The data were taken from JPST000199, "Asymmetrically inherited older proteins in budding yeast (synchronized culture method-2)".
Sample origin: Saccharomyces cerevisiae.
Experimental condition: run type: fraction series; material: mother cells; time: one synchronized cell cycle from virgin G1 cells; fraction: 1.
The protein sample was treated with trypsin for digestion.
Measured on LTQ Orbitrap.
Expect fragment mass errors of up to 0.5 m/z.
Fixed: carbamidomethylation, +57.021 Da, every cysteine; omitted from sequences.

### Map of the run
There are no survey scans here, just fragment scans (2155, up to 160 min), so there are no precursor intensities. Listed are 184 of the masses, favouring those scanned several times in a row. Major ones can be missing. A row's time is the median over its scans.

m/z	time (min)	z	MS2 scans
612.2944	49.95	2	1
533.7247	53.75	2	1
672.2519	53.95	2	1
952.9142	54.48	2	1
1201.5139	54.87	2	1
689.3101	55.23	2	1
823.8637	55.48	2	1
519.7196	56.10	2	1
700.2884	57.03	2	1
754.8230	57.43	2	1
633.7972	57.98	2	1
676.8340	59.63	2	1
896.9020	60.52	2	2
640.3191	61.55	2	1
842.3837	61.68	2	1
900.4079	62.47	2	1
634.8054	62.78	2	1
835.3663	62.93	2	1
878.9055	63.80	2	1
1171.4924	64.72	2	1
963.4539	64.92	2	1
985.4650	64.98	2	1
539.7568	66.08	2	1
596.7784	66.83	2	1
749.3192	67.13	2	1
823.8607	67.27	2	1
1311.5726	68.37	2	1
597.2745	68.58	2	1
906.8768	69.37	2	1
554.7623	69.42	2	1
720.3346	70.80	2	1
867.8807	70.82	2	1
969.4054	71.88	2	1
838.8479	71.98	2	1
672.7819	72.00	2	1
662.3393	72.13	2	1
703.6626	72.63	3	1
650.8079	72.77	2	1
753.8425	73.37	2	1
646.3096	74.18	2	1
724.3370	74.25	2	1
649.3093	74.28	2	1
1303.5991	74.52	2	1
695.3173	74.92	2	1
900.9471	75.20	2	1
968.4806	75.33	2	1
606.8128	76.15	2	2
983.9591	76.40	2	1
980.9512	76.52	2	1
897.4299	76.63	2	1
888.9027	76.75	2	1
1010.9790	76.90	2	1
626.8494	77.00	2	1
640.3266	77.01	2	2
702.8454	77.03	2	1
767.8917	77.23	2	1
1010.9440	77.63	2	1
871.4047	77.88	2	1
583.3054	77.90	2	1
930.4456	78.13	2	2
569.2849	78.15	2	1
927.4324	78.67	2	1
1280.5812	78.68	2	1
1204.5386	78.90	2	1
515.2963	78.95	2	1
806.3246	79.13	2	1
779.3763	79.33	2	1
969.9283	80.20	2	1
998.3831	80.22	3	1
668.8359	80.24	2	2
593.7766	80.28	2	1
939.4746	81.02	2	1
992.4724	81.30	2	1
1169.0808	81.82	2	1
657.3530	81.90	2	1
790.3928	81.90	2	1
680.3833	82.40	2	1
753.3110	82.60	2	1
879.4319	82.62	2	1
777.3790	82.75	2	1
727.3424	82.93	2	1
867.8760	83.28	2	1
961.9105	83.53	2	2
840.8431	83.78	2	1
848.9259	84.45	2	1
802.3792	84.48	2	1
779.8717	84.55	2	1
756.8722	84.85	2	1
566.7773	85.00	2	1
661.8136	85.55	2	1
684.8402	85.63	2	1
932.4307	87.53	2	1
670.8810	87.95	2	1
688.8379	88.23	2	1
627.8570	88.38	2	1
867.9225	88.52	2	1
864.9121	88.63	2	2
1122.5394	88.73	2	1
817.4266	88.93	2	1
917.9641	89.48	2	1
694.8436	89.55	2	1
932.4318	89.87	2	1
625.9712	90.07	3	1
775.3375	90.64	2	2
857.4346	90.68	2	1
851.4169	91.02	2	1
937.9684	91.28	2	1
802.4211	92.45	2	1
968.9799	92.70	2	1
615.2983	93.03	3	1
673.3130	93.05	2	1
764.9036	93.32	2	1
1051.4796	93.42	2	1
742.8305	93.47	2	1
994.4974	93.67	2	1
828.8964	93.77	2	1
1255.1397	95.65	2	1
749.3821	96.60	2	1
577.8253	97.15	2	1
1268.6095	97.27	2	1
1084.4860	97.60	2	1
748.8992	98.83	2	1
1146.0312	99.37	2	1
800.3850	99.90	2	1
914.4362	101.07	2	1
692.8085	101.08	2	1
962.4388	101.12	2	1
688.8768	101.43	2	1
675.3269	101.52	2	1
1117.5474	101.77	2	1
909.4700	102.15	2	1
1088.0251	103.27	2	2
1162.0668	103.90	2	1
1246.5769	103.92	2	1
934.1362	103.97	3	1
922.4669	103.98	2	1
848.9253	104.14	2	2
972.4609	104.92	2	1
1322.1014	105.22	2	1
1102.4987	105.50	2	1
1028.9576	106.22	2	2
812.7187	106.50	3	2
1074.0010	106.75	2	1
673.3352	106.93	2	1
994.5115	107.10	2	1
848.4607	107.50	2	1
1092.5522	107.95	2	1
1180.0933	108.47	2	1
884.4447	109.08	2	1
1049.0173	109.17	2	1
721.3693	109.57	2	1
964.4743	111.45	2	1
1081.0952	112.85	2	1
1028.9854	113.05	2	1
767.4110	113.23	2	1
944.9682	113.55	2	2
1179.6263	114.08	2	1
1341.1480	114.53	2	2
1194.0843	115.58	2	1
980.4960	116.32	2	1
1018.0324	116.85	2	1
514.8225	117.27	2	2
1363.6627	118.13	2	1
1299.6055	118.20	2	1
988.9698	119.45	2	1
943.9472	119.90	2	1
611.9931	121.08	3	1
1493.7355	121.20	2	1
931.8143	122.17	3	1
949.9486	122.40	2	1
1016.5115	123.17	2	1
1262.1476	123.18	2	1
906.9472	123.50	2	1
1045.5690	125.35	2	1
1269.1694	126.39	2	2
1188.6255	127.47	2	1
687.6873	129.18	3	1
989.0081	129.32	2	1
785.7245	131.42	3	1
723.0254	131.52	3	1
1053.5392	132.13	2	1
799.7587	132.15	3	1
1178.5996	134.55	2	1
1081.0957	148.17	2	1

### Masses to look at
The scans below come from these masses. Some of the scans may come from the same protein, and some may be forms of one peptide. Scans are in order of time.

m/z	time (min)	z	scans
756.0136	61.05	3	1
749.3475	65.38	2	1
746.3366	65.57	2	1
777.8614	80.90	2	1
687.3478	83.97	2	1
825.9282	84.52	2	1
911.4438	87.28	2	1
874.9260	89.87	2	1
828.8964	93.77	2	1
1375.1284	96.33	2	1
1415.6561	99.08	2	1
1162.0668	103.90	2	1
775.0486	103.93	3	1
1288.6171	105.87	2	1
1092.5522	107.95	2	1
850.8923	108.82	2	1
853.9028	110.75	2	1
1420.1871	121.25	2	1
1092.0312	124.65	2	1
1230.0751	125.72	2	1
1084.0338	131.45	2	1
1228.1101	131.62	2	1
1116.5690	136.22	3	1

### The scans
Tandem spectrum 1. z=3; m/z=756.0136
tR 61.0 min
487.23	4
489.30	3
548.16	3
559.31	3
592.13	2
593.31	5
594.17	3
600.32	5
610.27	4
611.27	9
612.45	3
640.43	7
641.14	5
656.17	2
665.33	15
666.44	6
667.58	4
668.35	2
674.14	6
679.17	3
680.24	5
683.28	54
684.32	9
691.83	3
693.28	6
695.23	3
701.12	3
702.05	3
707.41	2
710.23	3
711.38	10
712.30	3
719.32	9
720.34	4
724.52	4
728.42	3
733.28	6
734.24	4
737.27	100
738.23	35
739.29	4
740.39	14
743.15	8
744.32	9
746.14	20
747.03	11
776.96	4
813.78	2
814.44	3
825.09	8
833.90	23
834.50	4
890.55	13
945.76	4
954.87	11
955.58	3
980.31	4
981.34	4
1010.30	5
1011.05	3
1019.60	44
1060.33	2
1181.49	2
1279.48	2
Matched peaks:
ion	m/z
y13^2	683.28
y15^2 +ST	776.96
y16^2 +N	833.90
y17^2 +I	890.55
y18^2 +E	954.87
y19^2 +E	1019.60
b4	487.23
b5 +I	600.32
y16-18^2	825.09
Possible sequences:
1. DIEEINSTSSNVGKDDAENTK | near certain, 99%
Protein: Binder of USO1 and GRH1 protein 1 (BUG1, Q12191)

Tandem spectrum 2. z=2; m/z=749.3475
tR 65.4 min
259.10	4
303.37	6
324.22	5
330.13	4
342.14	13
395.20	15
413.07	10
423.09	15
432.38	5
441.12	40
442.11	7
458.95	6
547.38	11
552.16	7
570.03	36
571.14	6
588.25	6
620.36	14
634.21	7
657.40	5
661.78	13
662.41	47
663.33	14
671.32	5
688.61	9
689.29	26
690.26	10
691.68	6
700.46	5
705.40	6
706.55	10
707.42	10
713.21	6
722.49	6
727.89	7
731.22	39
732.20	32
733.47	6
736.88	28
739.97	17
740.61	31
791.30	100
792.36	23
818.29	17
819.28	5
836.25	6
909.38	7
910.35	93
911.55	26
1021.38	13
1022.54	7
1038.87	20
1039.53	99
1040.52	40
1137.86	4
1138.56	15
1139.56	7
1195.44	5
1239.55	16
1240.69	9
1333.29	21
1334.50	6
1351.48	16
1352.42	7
Matched peaks:
ion	m/z
y8	910.35
y9 +E	1039.53
y10 +V	1138.56
y10^2	570.03
y11 +T	1239.55
y11^2	620.36
b2 +EE	259.10
b5 +TVE	588.25
y9-18	1021.38
y12-17	1351.48
b3-18	342.14
b4-18	441.12
precursor-18^2	740.61
b4-18+i	442.11
y9+i	1040.52
y10+i	1139.56
y11+i	1240.69
y12-17+i	1352.42
Possible sequences:
1. EETVELEDDEGVK[+6.0201] | toss-up, 60%
Protein: Cell division control protein 11 (CDC11, P32458), if the peptide is right

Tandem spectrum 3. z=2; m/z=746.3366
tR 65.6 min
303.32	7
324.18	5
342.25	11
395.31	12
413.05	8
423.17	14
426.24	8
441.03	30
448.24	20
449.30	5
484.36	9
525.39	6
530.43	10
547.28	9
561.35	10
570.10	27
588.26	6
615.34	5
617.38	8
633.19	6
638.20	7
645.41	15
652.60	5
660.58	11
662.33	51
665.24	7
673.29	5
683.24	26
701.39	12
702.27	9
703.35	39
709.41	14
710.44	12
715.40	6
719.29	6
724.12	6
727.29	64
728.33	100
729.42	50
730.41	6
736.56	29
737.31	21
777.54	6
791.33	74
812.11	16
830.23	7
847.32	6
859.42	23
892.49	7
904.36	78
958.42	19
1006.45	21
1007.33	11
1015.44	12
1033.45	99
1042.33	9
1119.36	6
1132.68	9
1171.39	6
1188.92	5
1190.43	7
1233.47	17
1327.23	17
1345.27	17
Matched peaks:
ion	m/z
y3 +GVK	303.32
y5 +DE	547.28
y6 +D	662.33
y7 +E	791.33
y8 +L	904.36
y9 +E	1033.45
y10 +V	1132.68
y11 +T	1233.47
y11^2	617.38
b5	588.26
b6 +L	701.39
b7 +E	830.23
y9-18	1015.44
b3-18	342.25
b4-18	441.03
b5-18	570.10
b6-18	683.24
b9-18	1042.33
b10-18	1171.39
precursor-18^2	737.31
Possible sequences:
1. EETVELEDDEGVK | near certain, 99%
Protein: Cell division control protein 11 (CDC11, P32458)

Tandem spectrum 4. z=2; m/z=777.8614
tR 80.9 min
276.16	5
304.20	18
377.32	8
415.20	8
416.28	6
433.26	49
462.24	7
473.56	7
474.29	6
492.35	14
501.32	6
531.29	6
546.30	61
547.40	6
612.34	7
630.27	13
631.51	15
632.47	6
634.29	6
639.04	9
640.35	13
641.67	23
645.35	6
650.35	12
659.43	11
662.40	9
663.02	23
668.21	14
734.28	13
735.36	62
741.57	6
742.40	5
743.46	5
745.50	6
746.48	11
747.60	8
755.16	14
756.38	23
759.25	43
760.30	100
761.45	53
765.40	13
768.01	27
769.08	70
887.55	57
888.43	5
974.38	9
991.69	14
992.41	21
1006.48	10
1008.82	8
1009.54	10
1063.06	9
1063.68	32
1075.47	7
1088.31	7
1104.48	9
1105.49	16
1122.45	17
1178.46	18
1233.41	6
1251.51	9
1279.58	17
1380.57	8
Matched peaks:
ion	m/z
y8	1006.48
y9 +G	1063.68
y10 +D	1178.46
y11 +T	1279.58
y11^2	640.35
b2 +CD	276.16
b3 +T	377.32
b4 +D	492.35
b6 +GL	662.40
y11-18^2	631.51
b4-18	474.29
b5-18	531.29
b7-17	759.25
a6	634.29
precursor-18^2	769.08
Possible sequences:
1. CDTDGLNNIIEER[+6.0201] | long shot, 30%
Protein: Histone deacetylase HDA1 (HDA1, P53973), if the peptide is right

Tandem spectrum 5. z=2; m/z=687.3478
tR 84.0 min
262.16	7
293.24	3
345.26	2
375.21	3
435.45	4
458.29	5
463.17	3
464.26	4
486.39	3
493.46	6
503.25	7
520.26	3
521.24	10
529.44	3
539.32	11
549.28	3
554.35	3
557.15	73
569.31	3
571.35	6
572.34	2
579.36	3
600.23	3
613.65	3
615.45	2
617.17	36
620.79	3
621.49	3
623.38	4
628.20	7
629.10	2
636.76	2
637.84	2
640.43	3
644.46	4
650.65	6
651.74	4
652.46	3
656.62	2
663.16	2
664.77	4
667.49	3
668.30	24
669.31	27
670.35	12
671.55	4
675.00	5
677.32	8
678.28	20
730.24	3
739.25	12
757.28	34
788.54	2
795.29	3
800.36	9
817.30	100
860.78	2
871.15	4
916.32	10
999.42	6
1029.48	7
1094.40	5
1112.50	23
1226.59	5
Matched peaks:
ion	m/z
y2 +DK	262.16
y3 +L	375.21
y4 +Q	503.25
y5 +N	617.17
b6	628.20
b7 +E	757.28
b9 +NQ	999.42
b10 +L	1112.50
b7-18	739.25
b10-18	1094.40
precursor-18^2	678.28
b6+i	629.10
Possible sequences:
1. DLASQIENQLDK | very likely, 90%
Protein: Recombination protein 107 (REC107, P21651)

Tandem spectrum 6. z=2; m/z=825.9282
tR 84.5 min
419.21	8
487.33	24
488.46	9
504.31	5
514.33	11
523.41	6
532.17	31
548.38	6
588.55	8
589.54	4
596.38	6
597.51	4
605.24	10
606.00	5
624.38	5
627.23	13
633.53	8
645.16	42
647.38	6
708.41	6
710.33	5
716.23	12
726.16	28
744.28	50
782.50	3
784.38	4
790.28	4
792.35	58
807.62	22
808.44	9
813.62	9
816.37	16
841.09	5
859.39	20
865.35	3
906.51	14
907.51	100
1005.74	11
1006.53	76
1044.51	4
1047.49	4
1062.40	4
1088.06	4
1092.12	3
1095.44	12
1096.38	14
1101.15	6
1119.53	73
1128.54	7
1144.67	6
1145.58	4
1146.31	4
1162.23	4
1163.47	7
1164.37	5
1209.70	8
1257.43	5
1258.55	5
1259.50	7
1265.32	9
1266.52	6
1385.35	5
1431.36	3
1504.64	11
Matched peaks:
ion	m/z
y7	792.35
y8 +D	907.51
y9 +V	1006.53
y10 +I	1119.53
b4	419.21
b5 +I	532.17
b6 +I	645.16
b7 +V	744.28
b8 +D	859.39
b11 +PTA	1128.54
b12 +E	1257.43
b6-18	627.23
b7-18	726.16
Possible sequences:
1. DTSDIIVDPTAEQLK[+6.0201] | near certain, 99%
Protein: Exosome complex component RRP46 (RRP46, P53256)

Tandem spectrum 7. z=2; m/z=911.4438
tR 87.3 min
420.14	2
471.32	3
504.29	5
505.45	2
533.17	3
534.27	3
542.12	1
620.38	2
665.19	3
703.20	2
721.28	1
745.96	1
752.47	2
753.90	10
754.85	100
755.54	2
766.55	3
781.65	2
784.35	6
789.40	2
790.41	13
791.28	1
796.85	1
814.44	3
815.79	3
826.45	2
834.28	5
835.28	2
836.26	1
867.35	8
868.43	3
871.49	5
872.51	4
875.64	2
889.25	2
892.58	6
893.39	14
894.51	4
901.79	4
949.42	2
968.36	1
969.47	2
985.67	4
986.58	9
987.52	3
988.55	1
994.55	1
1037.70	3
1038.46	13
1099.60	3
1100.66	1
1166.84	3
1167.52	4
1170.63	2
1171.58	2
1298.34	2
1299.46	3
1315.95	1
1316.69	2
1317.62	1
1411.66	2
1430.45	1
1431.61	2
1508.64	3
Matched peaks:
ion	m/z
y7	826.45
y8^2 +D	471.32
y9 +P	1038.46
y10 +E	1167.52
y12 +PF	1411.66
y13 +P	1508.64
y13^2	754.85
y14^2 +A	790.41
b7	784.35
Possible sequences:
1. EIAPPFEPDSLTQDEK[+6.0201] | very likely, 90%
Protein: Pre-tRNA-processing protein PTA1 (PTA1, Q01329)

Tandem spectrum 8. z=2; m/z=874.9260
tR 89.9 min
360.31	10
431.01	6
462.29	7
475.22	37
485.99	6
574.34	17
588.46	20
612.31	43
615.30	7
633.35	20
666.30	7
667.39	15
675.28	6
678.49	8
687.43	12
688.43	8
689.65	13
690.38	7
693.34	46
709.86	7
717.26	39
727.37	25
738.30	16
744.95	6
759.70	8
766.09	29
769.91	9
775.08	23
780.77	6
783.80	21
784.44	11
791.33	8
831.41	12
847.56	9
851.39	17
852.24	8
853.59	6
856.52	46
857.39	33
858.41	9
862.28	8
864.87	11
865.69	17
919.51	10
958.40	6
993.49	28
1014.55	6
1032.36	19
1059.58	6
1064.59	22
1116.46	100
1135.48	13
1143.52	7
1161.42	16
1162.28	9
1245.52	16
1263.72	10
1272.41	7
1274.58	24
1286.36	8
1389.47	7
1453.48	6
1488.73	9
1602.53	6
Matched peaks:
ion	m/z
y6	690.38
y7 +T	791.33
y10 +PDL	1116.46
y11 +E	1245.52
y12^2 +Q	687.43
y13 +D	1488.73
y13^2	744.95
b5	633.35
b8 +PDL	958.40
b9 +T	1059.58
b14	1602.53
y12-18^2	678.49
b4-18	485.99
b5-18	615.30
precursor-18^2	865.69
Possible sequences:
1. LFDQEPDLTEEALTK | very likely, 90%
Protein: Histone-lysine N-methyltransferase, H3 lysine-36 specific (SET2, P46995)

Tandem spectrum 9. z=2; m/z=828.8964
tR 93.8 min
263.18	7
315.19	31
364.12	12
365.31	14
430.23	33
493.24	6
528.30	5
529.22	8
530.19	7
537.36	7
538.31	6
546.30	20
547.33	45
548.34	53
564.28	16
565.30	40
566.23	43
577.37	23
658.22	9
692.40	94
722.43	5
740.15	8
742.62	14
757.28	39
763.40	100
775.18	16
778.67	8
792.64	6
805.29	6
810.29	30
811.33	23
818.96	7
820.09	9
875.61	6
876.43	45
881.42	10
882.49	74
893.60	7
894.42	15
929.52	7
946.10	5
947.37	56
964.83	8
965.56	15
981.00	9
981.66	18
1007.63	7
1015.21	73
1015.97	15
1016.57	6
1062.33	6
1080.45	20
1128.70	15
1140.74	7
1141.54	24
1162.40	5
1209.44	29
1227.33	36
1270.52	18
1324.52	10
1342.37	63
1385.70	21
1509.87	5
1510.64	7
Matched peaks:
ion	m/z
y8	882.49
y9 +V	981.66
y10 +C	1141.54
y11 +E	1270.52
y12 +D	1385.70
y5-18	565.30
b6-18	658.22
b7-18	757.28
precursor-18^2	820.09
Possible sequences:
1. ATVDECVLADFDPAK[+6.0201] | likely, 80%
Protein: Mitochondrial protein import protein MAS5 (YDJ1, P25491), if the peptide is right

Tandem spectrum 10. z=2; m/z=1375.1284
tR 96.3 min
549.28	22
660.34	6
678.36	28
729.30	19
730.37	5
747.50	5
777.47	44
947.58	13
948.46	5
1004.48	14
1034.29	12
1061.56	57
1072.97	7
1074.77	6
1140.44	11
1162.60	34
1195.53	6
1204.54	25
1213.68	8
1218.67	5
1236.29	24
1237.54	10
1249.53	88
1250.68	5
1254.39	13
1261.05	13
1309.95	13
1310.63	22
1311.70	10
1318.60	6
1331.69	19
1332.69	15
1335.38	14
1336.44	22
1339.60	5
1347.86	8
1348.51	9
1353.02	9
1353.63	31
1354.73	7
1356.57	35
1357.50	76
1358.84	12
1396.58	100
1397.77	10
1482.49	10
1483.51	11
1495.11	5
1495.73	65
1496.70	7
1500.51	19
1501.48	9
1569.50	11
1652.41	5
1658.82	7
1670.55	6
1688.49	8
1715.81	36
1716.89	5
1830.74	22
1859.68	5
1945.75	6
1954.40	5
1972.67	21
Matched peaks:
ion	m/z
y5	549.28
y6 +E	678.36
y7 +V	777.47
y9 +GI	947.58
y10 +G	1004.48
y11 +G	1061.56
y12 +T	1162.60
y13 +S	1249.53
y14 +F	1396.58
y15 +V	1495.73
y16 +Y	1658.82
y17 +G	1715.81
y18 +D	1830.74
y19 +D	1945.75
y22^2 +NYG	1140.44
y23^2 +Q	1204.54
y24^2 +I	1261.05
y25^2 +V	1310.63
b6	747.50
b9 +GDD	1034.29
b11 +GY	1254.39
b12 +V	1353.63
b13 +F	1500.51
b15 +ST	1688.49
b18 +GGG	1859.68
b19 +I	1972.67
y6-18	660.34
y23-18^2	1195.53
b6-18	729.30
b12-17	1336.44
b13-18	1482.49
b13-17	1483.51
b14-18	1569.50
b15-18	1670.55
y9+i	948.46
y13+i	1250.68
b12+i	1354.73
y14+i	1397.77
y15+i	1496.70
b13+i	1501.48
y17+i	1716.89
Possible sequences:
1. EVIQNYGDDGYVFSTGGGIVESAESR | near certain, 99%
Protein: Pentafunctional AROM polypeptide (ARO1, P08566)

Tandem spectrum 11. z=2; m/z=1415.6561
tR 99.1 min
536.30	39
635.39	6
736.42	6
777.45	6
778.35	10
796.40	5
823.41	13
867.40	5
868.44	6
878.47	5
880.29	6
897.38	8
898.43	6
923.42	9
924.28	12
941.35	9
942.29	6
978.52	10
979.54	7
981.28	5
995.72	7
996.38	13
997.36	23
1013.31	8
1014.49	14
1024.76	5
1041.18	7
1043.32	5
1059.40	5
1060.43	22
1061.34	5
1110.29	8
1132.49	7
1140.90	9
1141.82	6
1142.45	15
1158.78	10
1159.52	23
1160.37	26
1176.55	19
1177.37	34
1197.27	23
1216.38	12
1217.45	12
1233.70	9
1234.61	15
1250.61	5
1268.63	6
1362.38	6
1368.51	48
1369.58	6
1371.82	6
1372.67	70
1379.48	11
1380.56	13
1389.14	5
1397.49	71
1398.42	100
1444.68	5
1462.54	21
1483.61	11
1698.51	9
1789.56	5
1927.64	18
Matched peaks:
ion	m/z
y4	536.30
y5 +V	635.39
y6 +T	736.42
y7 +S	823.41
y12	1368.51
y13 +D	1483.61
y15 +NT	1698.51
y17 +ND	1927.64
y20^2 +QNL	1142.45
b10	1132.49
b13 +NTD	1462.54
b16 +PDD	1789.56
b13-18	1444.68
y12+i	1369.58
Possible sequences:
1. FSTLVQNLNDNTDPDDAFSTVPYEK | very likely, 90%
Protein: Leucine aminopeptidase 2 (LAP2, Q10740)

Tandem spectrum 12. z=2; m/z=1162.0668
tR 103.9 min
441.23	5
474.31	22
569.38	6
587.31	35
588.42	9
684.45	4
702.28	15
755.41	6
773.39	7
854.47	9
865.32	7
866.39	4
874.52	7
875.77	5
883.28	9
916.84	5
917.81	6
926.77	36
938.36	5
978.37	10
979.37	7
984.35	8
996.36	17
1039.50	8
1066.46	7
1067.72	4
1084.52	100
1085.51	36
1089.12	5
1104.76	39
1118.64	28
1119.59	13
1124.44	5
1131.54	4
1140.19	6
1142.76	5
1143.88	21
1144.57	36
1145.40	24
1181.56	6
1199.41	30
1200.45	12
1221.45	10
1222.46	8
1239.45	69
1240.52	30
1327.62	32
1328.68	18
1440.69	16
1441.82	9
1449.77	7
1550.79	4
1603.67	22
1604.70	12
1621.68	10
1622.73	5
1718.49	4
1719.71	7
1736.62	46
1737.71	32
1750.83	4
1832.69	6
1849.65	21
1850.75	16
Matched peaks:
ion	m/z
y4	474.31
y5 +L	587.31
y7 +AD	773.39
y8 +T	874.52
y10 +PL	1084.52
y11 +D	1199.41
y12 +K	1327.62
y13 +I	1440.69
y14 +Y	1603.67
y15 +F	1750.83
y15^2	875.77
y16^2 +T	926.77
y17^2 +D	984.35
y19^2 +LQ	1104.76
b7	883.28
b8 +I	996.36
b9 +K	1124.44
b10 +D	1239.45
b12 +PL	1449.77
b13 +T	1550.79
b14 +A	1621.68
b15 +D	1736.62
b16 +L	1849.65
b19^2 +PDD	1089.12
y5-18	569.38
y7-18	755.41
y10-18	1066.46
y11-18	1181.56
b7-18	865.32
b8-18	978.37
b10-18	1221.45
b15-17	1719.71
b16-17	1832.69
y6 or b6-18	702.28
y5+i	588.42
y10+i	1085.51
y11+i	1200.45
b10+i	1240.52
y12+i	1328.68
y13+i	1441.82
b14+i	1622.73
b15+i	1737.71
b16+i	1850.75
Possible sequences:
1. DLQDTFYIKDPLTADLPDDK | near certain, 99%
Protein: Phenylalanine--tRNA ligase alpha subunit (FRS2, P15625)

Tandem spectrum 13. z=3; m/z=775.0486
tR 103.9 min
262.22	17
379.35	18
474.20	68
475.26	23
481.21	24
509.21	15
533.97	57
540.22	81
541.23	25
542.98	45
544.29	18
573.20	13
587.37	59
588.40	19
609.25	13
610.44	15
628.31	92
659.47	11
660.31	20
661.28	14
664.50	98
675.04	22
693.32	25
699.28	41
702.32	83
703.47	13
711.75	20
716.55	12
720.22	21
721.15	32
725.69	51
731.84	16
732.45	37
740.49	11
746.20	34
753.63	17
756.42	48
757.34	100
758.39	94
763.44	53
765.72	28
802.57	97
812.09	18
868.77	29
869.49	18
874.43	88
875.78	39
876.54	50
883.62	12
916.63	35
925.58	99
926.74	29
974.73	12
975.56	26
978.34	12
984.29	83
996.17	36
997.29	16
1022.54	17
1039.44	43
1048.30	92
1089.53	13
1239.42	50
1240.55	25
Same neutral mass as scan 12, in a different charge state and at about the same time. Shared peaks include scan 12's b10, y4, y5, y8, y15^2 and y17^2.
Matched peaks:
ion	m/z
y2 +DK	262.22
y4 +PD	474.20
y5 +L	587.37
y6 +D	702.32
y8 +TA	874.43
y10^2 +PL	542.98
y12^2 +KD	664.50
y13^2 +I	721.15
y13^3	481.21
y14^2 +Y	802.57
y15^2 +F	875.78
y17^2 +DT	984.29
y18^2 +Q	1048.30
y18^3	699.28
b5	573.20
b6 +F	720.22
b10	1239.42
b12^2 +PL	725.69
b15^2 +TAD	868.77
b16^2 +L	925.58
b12-18^2	716.55
b18-18^2	1022.54
y4+i	475.26
y5+i	588.40
y6+i	703.47
b10+i	1240.55
Possible sequences:
1. DLQDTFYIKDPLTADLPDDK | near certain, 99%
Protein: Phenylalanine--tRNA ligase alpha subunit (FRS2, P15625)

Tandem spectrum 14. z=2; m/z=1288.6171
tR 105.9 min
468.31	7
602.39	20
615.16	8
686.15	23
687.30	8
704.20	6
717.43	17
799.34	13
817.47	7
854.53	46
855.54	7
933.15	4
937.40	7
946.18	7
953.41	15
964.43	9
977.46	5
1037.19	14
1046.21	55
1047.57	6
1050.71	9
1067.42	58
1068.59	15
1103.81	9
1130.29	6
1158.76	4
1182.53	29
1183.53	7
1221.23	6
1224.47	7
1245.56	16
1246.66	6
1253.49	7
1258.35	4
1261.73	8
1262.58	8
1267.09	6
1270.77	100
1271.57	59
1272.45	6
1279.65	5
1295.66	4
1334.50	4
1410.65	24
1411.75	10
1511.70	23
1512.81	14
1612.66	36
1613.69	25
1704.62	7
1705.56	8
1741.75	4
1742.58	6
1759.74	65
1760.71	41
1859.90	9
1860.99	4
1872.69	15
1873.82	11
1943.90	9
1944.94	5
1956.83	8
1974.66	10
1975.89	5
Matched peaks:
ion	m/z
y5	602.39
y6 +D	717.43
y7 +H	854.53
y8 +V	953.41
y9 +N	1067.42
y10 +D	1182.53
y11 +L	1295.66
y12 +D	1410.65
y13 +T	1511.70
y14 +T	1612.66
y15 +F	1759.74
y16 +I	1872.69
y17 +A	1943.90
y18^2 +F	1046.21
y19^2 +D	1103.81
b6	704.20
b7 +I	817.47
b8 +F	964.43
b16	1859.90
b17 +D	1974.66
y15-18	1741.75
b4-18	468.31
b5-18	615.16
b6-18	686.15
b7-18	799.34
b9-18	1047.57
b15-18	1704.62
b15-17	1705.56
b17-18	1956.83
a11	1253.49
precursor-18^2	1279.65
y7+i	855.54
y9+i	1068.59
y10+i	1183.53
y12+i	1411.75
y13+i	1512.81
y14+i	1613.69
y15+i	1760.71
b16+i	1860.99
y16+i	1873.82
y17+i	1944.94
Possible sequences:
1. ELQDFAIFTTDLDNVHDENIAR | near certain, 99%
Protein: Uncharacterized peptidase YFR006W (YFR006W, P43590)

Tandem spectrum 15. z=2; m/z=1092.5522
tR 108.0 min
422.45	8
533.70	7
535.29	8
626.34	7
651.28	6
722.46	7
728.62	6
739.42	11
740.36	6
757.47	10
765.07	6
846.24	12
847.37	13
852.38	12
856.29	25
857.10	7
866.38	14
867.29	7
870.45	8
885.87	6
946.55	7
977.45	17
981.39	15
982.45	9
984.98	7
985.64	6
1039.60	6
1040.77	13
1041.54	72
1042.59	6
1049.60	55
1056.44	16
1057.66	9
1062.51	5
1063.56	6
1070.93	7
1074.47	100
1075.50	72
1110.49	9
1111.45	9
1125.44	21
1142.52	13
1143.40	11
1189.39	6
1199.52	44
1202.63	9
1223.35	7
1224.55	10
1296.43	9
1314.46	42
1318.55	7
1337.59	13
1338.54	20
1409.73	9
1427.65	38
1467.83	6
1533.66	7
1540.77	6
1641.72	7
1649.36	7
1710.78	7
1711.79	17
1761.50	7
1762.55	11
Matched peaks:
ion	m/z
y9	1041.54
y10 +T	1142.52
y11 +G	1199.52
y12 +D	1314.46
y13 +I	1427.65
y14 +I	1540.77
y15 +T	1641.72
y16^2 +E	885.87
b7	757.47
b8 +I	870.45
y13-18	1409.73
b6-18	626.34
b7-18	739.42
b8-18	852.38
b11-18	1125.44
b12-17	1223.35
y9+i	1042.59
Possible sequences:
1. INDAETIIDGTPSELFDTVK[+6.0201] | near certain, 99%
Protein: Cleavage factor two protein 2 (CFT2, Q12102)

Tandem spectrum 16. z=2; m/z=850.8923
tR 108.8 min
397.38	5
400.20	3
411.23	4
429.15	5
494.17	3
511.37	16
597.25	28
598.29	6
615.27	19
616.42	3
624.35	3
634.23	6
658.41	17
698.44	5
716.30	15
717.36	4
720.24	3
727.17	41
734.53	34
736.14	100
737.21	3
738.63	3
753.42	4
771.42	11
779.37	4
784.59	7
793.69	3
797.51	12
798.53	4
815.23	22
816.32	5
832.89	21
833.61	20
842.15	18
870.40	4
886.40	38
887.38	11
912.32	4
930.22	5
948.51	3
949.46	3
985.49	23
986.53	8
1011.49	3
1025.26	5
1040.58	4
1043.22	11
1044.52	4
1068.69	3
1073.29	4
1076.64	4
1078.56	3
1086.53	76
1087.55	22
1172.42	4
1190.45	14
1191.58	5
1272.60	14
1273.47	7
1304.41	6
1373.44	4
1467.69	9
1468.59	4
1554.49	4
Matched peaks:
ion	m/z
y4	511.37
y5 +F	658.41
y6 +L	771.42
y7 +D	886.40
y8 +V	985.49
y9 +T	1086.53
y10 +W	1272.60
y12^2 +PT	736.14
b4	429.15
b5 +W	615.27
b6 +T	716.30
b7 +V	815.23
b10 +DLF	1190.45
y4-17	494.17
y6-18	753.42
b4-18	411.23
b5-18	597.25
b8-18	912.32
precursor-18^2	842.15
b5-18+i	598.29
b5+i	616.42
b6+i	717.36
b7+i	816.32
y7+i	887.38
y8+i	986.53
y9+i	1087.55
b10+i	1191.58
y10+i	1273.47
Possible sequences:
1. DDPTWTVDLFNSYK | near certain, 99%
Protein: 1,3-beta-glucanosyltransferase GAS1 (GAS1, P22146)

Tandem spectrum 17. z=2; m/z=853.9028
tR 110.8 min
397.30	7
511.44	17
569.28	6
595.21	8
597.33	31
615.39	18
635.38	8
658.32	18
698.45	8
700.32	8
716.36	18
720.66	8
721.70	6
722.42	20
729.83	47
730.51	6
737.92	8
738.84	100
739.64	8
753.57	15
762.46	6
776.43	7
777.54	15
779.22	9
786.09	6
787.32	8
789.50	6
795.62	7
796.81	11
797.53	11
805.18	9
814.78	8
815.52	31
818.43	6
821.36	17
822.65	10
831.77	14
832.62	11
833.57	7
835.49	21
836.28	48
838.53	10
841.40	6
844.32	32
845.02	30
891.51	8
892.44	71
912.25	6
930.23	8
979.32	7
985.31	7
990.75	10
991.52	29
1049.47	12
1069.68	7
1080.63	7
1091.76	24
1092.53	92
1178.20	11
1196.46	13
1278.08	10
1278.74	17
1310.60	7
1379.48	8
Relative to scan 16, the neutral mass is about 6.02 Da heavier. Recurring here: scan 16's b5, b6 and b7. Shifted by that mass: scan 16's y6 to 777.54, y7 to 892.44, y8 to 991.52, y9 to 1092.53, y10 to 1278.74.
Matched peaks:
ion	m/z
y6	777.54
y7 +D	892.44
y8 +V	991.52
y9 +T	1092.53
y10 +W	1278.74
y12^2 +PT	738.84
y13^2 +D	796.81
b5	615.39
b6 +T	716.36
b7 +V	815.52
b8 +D	930.23
b5-18	597.33
b6-18	698.45
b7-18	797.53
precursor-18^2	845.02
Possible sequences:
1. DDPTWTVDLFNSYK[+6.0201] | near certain, 99%
Protein: 1,3-beta-glucanosyltransferase GAS1 (GAS1, P22146)

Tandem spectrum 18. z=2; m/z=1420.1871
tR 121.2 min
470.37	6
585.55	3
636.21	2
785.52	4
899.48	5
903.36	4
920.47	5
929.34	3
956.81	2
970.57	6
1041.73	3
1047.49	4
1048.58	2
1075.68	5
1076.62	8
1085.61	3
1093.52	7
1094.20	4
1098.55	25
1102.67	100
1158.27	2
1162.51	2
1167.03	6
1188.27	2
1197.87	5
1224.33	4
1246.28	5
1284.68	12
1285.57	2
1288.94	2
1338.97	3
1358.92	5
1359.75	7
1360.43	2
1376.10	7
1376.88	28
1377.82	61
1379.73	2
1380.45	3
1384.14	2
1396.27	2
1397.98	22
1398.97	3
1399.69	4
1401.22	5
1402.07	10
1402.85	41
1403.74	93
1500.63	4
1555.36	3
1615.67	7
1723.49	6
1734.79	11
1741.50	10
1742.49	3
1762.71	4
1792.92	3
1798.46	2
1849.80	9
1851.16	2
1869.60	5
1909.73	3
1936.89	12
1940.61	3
Matched peaks:
ion	m/z
y4	470.37
y7 +SLD	785.52
y8 +N	899.48
y9 +A	970.57
y10 +A	1041.73
y11 +G	1098.55
y13 +SV	1284.68
y14 +D	1399.69
y15 +T	1500.63
y16 +D	1615.67
y17 +F	1762.71
y18 +S	1849.80
y19 +S	1936.89
y22^2 +PGL	1102.67
y23^2 +E	1167.03
b5	636.21
b8 +PGL	903.36
b16	1741.50
b18 +GA	1869.60
b19 +A	1940.61
y13+i	1285.57
b16+i	1742.49
Possible sequences:
1. FDMLEPGLSSFDTDSVGAANSLDPLLK | near certain, 99%
Protein: Guanosine-diphosphatase (GDA1, P32621)

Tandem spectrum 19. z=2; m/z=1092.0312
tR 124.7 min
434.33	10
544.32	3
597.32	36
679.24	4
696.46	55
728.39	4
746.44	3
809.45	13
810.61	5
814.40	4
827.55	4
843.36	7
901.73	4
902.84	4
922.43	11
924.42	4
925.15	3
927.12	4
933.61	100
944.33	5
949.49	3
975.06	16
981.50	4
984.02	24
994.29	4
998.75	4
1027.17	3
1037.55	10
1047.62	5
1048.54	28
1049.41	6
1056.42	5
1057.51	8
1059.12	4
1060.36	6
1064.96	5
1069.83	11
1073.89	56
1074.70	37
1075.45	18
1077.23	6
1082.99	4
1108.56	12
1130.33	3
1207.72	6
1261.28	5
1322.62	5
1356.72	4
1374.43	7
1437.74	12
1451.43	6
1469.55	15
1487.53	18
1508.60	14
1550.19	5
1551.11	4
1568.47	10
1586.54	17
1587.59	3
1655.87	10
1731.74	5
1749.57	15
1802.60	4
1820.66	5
Matched peaks:
ion	m/z
y4	434.33
y5 +Y	597.32
y6 +V	696.46
y7 +I	809.45
y8 +L	922.43
y9 +D	1037.55
y10 +A	1108.56
y11 +V	1207.72
y12 +D	1322.62
y13 +D	1437.74
y14 +A	1508.60
y15 +M[+15.9949]	1655.87
y17^2 +PL	933.61
y18^2 +T	984.02
b7	746.44
b10 +DDV	1075.45
b13 +ADL	1374.43
b14 +I	1487.53
b15 +V	1586.54
b16 +Y	1749.57
b17 +A	1820.66
y6-17	679.24
y18-18^2	975.06
b7-18	728.39
b8-18	843.36
b10-18	1057.51
b13-18	1356.72
b14-18	1469.55
b16-18	1731.74
precursor-18^2	1082.99
y7+i	810.61
b15+i	1587.59
Possible sequences:
1. DTTPLM[+15.9949]ADDVADLIVYATSR | near certain, 98%
Protein: NADP-dependent 3-hydroxy acid dehydrogenase (YMR226C, Q05016)

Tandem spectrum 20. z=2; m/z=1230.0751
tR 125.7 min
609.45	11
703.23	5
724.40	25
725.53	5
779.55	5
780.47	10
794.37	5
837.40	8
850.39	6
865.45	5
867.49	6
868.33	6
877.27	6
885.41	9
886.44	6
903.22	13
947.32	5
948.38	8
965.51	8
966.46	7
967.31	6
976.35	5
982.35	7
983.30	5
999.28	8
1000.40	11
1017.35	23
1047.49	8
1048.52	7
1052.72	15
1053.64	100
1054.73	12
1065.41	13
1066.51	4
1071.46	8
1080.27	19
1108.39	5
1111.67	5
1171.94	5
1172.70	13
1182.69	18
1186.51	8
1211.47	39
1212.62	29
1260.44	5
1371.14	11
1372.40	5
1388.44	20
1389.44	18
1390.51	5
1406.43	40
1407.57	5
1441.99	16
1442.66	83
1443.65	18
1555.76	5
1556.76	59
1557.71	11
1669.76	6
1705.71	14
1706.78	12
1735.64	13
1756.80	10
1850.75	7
Matched peaks:
ion	m/z
y8	1053.64
y9 +E	1182.69
y11 +PY	1442.66
y12 +N	1556.76
y13 +I	1669.76
y14 +S	1756.80
y18^2	1108.39
b6	703.23
b8 +SI	903.22
b9 +N	1017.35
b12 +PYE	1406.43
b8-18	885.41
b9-18	999.28
b9-17	1000.40
b11-17	1260.44
b12-18	1388.44
y8+i	1054.73
b12-18+i	1389.44
b12+i	1407.57
y11+i	1443.65
y12+i	1557.71
Possible sequences:
1. NEQTDDSINPYEPLIDWFTR[+6.0201] | very likely, 90%
Protein: Ribosome biogenesis protein ERB1 (ERB1, Q04660)

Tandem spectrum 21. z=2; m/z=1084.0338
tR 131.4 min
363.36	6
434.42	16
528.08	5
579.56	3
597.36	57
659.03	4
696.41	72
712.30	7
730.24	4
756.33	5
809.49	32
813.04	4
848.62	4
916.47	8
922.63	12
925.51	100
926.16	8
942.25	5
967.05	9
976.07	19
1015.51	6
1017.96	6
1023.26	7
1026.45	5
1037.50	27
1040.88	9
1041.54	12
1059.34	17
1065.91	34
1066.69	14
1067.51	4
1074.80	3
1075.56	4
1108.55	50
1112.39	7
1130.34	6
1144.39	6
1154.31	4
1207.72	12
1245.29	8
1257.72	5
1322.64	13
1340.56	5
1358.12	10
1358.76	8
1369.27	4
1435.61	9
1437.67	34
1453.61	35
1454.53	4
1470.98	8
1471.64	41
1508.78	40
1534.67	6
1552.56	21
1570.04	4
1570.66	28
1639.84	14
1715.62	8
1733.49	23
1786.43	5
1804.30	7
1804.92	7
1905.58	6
Against scan 19, the neutral mass is about 15.99 Da lighter. The peaks in common include scan 19's y7, y8, y9, y10, y11, y12, y13 and y14. Shifted by that mass: scan 19's b7 to 730.24, b10 to 1059.34, b13 to 1358.76, b14 to 1471.64, b15 to 1570.66.
Matched peaks:
ion	m/z
y3 +TSR	363.36
y4 +A	434.42
y5 +Y	597.36
y6 +V	696.41
y7 +I	809.49
y8 +L	922.63
y9 +D	1037.50
y10 +A	1108.55
y11 +V	1207.72
y12 +D	1322.64
y13 +D	1437.67
y14 +A	1508.78
y15 +M	1639.84
y17^2 +PL	925.51
y18^2 +T	976.07
y19^2 +T	1026.45
b5	528.08
b7 +MA	730.24
b10 +DDV	1059.34
b11 +A	1130.34
b12 +D	1245.29
b13 +L	1358.76
b14 +I	1471.64
b15 +V	1570.66
b16 +Y	1733.49
b17 +A	1804.92
y17-18^2	916.47
y18-18^2	967.05
b7-18	712.30
b9-18	942.25
b10-18	1041.54
b11-18	1112.39
b13-18	1340.56
b14-18	1453.61
b15-18	1552.56
b16-18	1715.62
b14-18+i	1454.53
Possible sequences:
1. DTTPLMADDVADLIVYATSR | near certain, 99%
Protein: NADP-dependent 3-hydroxy acid dehydrogenase (YMR226C, Q05016)

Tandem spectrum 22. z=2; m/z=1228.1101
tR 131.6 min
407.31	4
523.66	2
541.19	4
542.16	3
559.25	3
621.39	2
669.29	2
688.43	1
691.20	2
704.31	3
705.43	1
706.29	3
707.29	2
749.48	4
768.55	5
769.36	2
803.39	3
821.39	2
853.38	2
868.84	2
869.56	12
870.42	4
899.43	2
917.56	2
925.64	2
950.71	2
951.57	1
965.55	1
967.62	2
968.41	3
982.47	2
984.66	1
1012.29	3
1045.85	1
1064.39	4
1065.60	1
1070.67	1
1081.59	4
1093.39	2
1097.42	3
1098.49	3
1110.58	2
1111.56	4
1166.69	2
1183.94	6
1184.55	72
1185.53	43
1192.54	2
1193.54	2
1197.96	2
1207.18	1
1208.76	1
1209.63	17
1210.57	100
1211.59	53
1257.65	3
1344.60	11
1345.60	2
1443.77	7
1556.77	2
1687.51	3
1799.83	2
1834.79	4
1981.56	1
Matched peaks:
ion	m/z
y5	621.39
y6 +F	768.55
y8 +DV	982.47
y9 +Q	1110.58
y10 +F	1257.65
y11 +S	1344.60
y12 +V	1443.77
y13 +I	1556.77
b11	1012.29
b12 +V	1111.56
b18	1834.79
y6+i	769.36
Possible sequences:
1. ADIGEVAGDAIVSFQDVFFTTPR | very likely, 90%
Protein: FACT complex subunit POB3 (POB3, Q04636)

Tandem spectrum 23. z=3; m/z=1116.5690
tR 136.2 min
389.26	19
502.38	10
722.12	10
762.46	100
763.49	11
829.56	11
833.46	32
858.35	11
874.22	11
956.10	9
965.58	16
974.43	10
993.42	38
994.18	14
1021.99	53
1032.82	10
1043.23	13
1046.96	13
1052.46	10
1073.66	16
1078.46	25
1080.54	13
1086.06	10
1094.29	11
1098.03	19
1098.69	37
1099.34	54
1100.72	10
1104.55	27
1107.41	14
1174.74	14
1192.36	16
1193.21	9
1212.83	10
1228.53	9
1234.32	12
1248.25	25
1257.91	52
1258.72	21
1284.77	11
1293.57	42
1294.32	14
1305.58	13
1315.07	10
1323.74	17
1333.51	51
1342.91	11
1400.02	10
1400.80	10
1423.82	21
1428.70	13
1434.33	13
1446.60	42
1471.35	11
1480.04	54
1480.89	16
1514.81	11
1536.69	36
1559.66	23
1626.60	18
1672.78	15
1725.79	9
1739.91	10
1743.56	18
Matched peaks:
ion	m/z
y3 +IEK	389.26
y4 +L	502.38
y6 +PY	762.46
y7 +A	833.46
y8 +C	993.42
y11 +LAQ	1305.58
y25^2	1323.74
b8	874.22
b12	1234.32
b13 +V	1333.51
b14 +I	1446.60
b15 +I	1559.66
b16 +L	1672.78
b19^2 +AGE	965.58
b20^2 +I	1021.99
b21^2 +L	1078.46
b24^2 +AQC	1257.91
b25^2 +A	1293.57
b27^2 +PY	1423.82
b28^2 +L	1480.04
b29^2 +I	1536.69
y12-18	1400.80
y15-18^2	829.56
b17-18	1725.79
b25-18^2	1284.77
b28-18^2	1471.35
y27-18^2 or b14-18	1428.70
y6+i	763.49
Possible sequences:
1. TQDEEVGDGTTTVIILAGEILAQCAPYLIEK | near certain, 99%
Protein: T-complex protein 1 subunit gamma (CCT3, P39077)

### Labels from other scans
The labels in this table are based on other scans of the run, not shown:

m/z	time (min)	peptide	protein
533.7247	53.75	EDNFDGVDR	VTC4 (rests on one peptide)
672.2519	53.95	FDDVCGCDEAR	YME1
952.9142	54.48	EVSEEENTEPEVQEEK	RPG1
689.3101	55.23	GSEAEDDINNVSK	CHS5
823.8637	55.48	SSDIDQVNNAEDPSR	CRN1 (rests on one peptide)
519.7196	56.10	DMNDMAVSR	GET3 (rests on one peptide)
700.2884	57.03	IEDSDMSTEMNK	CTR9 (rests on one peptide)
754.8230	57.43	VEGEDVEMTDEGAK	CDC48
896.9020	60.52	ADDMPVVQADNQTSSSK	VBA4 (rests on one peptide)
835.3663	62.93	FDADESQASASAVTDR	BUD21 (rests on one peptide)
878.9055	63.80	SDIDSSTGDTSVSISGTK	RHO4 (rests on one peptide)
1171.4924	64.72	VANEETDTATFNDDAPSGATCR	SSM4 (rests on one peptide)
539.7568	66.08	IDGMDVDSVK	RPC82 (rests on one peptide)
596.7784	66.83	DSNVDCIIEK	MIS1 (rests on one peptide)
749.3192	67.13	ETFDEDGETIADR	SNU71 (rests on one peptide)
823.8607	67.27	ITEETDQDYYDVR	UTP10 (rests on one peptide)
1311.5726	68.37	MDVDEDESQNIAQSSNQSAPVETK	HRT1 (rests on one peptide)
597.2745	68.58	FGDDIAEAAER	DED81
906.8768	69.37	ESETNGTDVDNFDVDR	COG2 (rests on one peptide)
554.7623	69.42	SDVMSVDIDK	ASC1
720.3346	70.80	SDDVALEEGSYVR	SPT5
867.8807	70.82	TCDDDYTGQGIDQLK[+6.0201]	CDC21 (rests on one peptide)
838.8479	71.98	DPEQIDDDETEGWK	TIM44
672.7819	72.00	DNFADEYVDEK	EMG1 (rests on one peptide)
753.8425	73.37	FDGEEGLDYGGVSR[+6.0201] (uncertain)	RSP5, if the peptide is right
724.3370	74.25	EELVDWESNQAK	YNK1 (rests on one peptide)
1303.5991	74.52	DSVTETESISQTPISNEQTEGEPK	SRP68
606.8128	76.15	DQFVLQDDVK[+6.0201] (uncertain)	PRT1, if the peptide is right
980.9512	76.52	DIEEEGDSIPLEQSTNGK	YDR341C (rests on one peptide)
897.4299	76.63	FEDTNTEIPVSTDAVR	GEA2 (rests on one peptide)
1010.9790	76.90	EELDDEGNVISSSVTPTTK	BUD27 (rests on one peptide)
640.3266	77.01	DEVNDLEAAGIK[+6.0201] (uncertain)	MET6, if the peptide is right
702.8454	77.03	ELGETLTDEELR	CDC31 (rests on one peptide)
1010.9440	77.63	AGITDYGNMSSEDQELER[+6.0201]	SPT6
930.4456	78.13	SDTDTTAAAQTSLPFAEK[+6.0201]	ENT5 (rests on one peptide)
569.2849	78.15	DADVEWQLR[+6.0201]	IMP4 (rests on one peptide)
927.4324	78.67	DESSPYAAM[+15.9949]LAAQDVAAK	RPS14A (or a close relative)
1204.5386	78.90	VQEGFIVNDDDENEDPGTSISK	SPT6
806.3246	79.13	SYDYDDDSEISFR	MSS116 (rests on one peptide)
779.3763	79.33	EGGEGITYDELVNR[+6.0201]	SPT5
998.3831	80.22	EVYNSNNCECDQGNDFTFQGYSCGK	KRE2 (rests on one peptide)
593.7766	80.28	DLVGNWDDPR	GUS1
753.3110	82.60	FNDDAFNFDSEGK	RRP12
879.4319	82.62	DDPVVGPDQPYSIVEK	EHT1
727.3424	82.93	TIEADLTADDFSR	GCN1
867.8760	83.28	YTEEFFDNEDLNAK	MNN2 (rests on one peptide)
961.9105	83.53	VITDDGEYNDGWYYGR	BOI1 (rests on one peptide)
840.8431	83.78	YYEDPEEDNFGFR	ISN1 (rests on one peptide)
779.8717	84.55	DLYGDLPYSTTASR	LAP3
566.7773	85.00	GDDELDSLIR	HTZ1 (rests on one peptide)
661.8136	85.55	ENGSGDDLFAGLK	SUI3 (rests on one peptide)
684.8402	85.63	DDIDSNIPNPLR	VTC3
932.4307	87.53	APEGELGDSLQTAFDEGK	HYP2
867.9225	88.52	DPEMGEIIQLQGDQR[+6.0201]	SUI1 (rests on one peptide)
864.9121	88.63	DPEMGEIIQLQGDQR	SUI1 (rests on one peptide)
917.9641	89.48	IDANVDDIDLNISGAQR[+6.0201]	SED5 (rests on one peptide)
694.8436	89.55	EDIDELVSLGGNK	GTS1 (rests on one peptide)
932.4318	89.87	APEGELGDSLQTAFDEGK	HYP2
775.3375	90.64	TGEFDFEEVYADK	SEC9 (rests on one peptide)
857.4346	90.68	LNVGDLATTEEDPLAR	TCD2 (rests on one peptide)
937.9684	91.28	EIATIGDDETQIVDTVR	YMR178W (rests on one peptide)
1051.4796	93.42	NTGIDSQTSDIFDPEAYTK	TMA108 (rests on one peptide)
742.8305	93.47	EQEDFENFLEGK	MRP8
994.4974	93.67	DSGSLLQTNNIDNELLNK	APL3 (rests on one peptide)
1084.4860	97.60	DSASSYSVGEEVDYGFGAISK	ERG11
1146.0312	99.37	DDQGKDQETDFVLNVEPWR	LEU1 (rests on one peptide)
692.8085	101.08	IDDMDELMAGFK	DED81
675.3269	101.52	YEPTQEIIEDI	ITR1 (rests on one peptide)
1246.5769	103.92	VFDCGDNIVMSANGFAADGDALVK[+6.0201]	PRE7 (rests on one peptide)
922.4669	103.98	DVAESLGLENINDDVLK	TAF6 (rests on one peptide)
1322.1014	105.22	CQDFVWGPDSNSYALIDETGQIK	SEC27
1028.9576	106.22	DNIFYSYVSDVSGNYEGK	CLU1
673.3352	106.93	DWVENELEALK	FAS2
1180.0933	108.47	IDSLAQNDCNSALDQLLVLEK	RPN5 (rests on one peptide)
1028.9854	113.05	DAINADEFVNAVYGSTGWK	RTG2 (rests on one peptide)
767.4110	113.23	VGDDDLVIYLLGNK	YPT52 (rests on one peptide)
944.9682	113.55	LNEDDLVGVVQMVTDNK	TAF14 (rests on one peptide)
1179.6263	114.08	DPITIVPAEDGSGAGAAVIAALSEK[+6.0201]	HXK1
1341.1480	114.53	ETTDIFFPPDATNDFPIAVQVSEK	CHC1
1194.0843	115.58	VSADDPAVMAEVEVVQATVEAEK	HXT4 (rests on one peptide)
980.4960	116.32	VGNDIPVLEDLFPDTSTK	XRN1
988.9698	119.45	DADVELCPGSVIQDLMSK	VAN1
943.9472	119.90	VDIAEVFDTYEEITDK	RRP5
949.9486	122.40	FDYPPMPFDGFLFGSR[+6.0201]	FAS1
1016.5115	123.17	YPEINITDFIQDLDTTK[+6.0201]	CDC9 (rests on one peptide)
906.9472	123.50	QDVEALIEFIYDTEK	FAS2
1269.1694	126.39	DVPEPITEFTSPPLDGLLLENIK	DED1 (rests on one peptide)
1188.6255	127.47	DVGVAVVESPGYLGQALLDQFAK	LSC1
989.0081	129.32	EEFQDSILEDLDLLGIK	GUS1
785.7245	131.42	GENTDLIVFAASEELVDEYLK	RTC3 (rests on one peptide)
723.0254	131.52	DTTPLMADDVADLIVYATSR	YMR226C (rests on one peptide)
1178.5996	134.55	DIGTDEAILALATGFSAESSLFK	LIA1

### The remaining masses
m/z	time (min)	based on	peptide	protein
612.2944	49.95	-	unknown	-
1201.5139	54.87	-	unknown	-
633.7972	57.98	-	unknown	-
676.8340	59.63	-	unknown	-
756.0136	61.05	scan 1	DIEEINSTSSNVGKDDAENTK	BUG1
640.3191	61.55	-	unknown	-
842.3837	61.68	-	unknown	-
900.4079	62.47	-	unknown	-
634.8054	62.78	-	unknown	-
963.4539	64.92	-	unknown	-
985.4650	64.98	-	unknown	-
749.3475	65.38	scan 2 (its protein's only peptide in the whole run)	EETVELEDDEGVK[+6.0201] (uncertain)	CDC11, if the peptide is right (rests on one peptide)
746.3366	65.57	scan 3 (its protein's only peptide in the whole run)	EETVELEDDEGVK	CDC11 (rests on one peptide)
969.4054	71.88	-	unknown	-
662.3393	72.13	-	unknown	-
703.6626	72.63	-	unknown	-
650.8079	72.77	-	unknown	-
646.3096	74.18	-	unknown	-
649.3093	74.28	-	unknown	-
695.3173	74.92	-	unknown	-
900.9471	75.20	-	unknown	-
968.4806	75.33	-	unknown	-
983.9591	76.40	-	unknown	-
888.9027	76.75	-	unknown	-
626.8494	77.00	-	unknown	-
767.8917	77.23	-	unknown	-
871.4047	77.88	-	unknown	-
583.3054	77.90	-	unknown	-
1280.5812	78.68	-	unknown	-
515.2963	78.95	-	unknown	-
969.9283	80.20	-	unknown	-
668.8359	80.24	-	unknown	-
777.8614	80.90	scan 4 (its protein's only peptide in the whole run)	CDTDGLNNIIEER[+6.0201] (only a guess)	HDA1, if the peptide is right (rests on one peptide)
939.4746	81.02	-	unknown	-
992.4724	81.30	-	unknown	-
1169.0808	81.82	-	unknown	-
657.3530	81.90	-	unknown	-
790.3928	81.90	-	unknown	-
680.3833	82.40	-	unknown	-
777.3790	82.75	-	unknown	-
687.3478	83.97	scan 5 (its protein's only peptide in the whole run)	DLASQIENQLDK	REC107 (rests on one peptide)
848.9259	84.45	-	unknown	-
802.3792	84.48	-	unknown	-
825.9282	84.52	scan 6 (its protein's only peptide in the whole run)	DTSDIIVDPTAEQLK[+6.0201]	RRP46 (rests on one peptide)
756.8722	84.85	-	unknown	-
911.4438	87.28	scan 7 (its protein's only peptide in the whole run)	EIAPPFEPDSLTQDEK[+6.0201]	PTA1 (rests on one peptide)
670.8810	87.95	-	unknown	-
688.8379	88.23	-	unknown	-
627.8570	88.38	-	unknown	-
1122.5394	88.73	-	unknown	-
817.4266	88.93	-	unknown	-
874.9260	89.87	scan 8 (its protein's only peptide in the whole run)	LFDQEPDLTEEALTK	SET2 (rests on one peptide)
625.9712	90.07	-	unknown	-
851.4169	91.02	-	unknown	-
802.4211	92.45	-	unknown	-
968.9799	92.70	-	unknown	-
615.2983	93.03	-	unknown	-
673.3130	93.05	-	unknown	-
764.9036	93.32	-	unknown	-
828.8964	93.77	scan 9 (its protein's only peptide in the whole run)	ATVDECVLADFDPAK[+6.0201] (uncertain)	YDJ1, if the peptide is right (rests on one peptide)
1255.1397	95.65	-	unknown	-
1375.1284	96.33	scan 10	EVIQNYGDDGYVFSTGGGIVESAESR	ARO1
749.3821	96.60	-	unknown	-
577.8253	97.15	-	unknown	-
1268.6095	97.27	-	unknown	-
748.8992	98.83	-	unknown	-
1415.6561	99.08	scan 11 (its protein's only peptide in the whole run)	FSTLVQNLNDNTDPDDAFSTVPYEK	LAP2 (rests on one peptide)
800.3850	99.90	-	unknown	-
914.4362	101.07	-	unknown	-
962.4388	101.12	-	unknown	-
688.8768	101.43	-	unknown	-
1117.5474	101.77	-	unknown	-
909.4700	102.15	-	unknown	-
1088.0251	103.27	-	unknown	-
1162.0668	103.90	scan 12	DLQDTFYIKDPLTADLPDDK	FRS2
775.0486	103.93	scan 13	DLQDTFYIKDPLTADLPDDK	FRS2
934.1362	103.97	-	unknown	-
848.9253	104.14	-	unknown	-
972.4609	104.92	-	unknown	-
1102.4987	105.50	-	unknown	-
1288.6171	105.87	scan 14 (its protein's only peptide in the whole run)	ELQDFAIFTTDLDNVHDENIAR	YFR006W (rests on one peptide)
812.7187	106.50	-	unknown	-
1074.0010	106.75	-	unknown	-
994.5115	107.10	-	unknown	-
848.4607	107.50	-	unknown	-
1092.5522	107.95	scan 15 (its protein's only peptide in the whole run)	INDAETIIDGTPSELFDTVK[+6.0201]	CFT2 (rests on one peptide)
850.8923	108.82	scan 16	DDPTWTVDLFNSYK	GAS1
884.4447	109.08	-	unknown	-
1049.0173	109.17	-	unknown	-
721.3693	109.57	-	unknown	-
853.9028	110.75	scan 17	DDPTWTVDLFNSYK[+6.0201]	GAS1
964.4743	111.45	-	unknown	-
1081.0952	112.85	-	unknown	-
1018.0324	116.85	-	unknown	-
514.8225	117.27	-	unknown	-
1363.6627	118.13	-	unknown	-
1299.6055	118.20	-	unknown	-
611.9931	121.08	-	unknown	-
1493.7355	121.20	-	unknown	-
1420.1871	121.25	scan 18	FDMLEPGLSSFDTDSVGAANSLDPLLK	GDA1
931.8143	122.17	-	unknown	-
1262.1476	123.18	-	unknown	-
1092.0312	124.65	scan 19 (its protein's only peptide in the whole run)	DTTPLM[+15.9949]ADDVADLIVYATSR	YMR226C (rests on one peptide)
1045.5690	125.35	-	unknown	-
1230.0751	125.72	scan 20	NEQTDDSINPYEPLIDWFTR[+6.0201]	ERB1
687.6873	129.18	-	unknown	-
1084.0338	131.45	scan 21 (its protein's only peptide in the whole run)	DTTPLMADDVADLIVYATSR	YMR226C (rests on one peptide)
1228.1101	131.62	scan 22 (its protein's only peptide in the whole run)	ADIGEVAGDAIVSFQDVFFTTPR	POB3 (rests on one peptide)
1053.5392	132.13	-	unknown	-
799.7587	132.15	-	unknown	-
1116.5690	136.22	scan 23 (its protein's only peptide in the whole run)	TQDEEVGDGTTTVIILAGEILAQCAPYLIEK	CCT3 (rests on one peptide)
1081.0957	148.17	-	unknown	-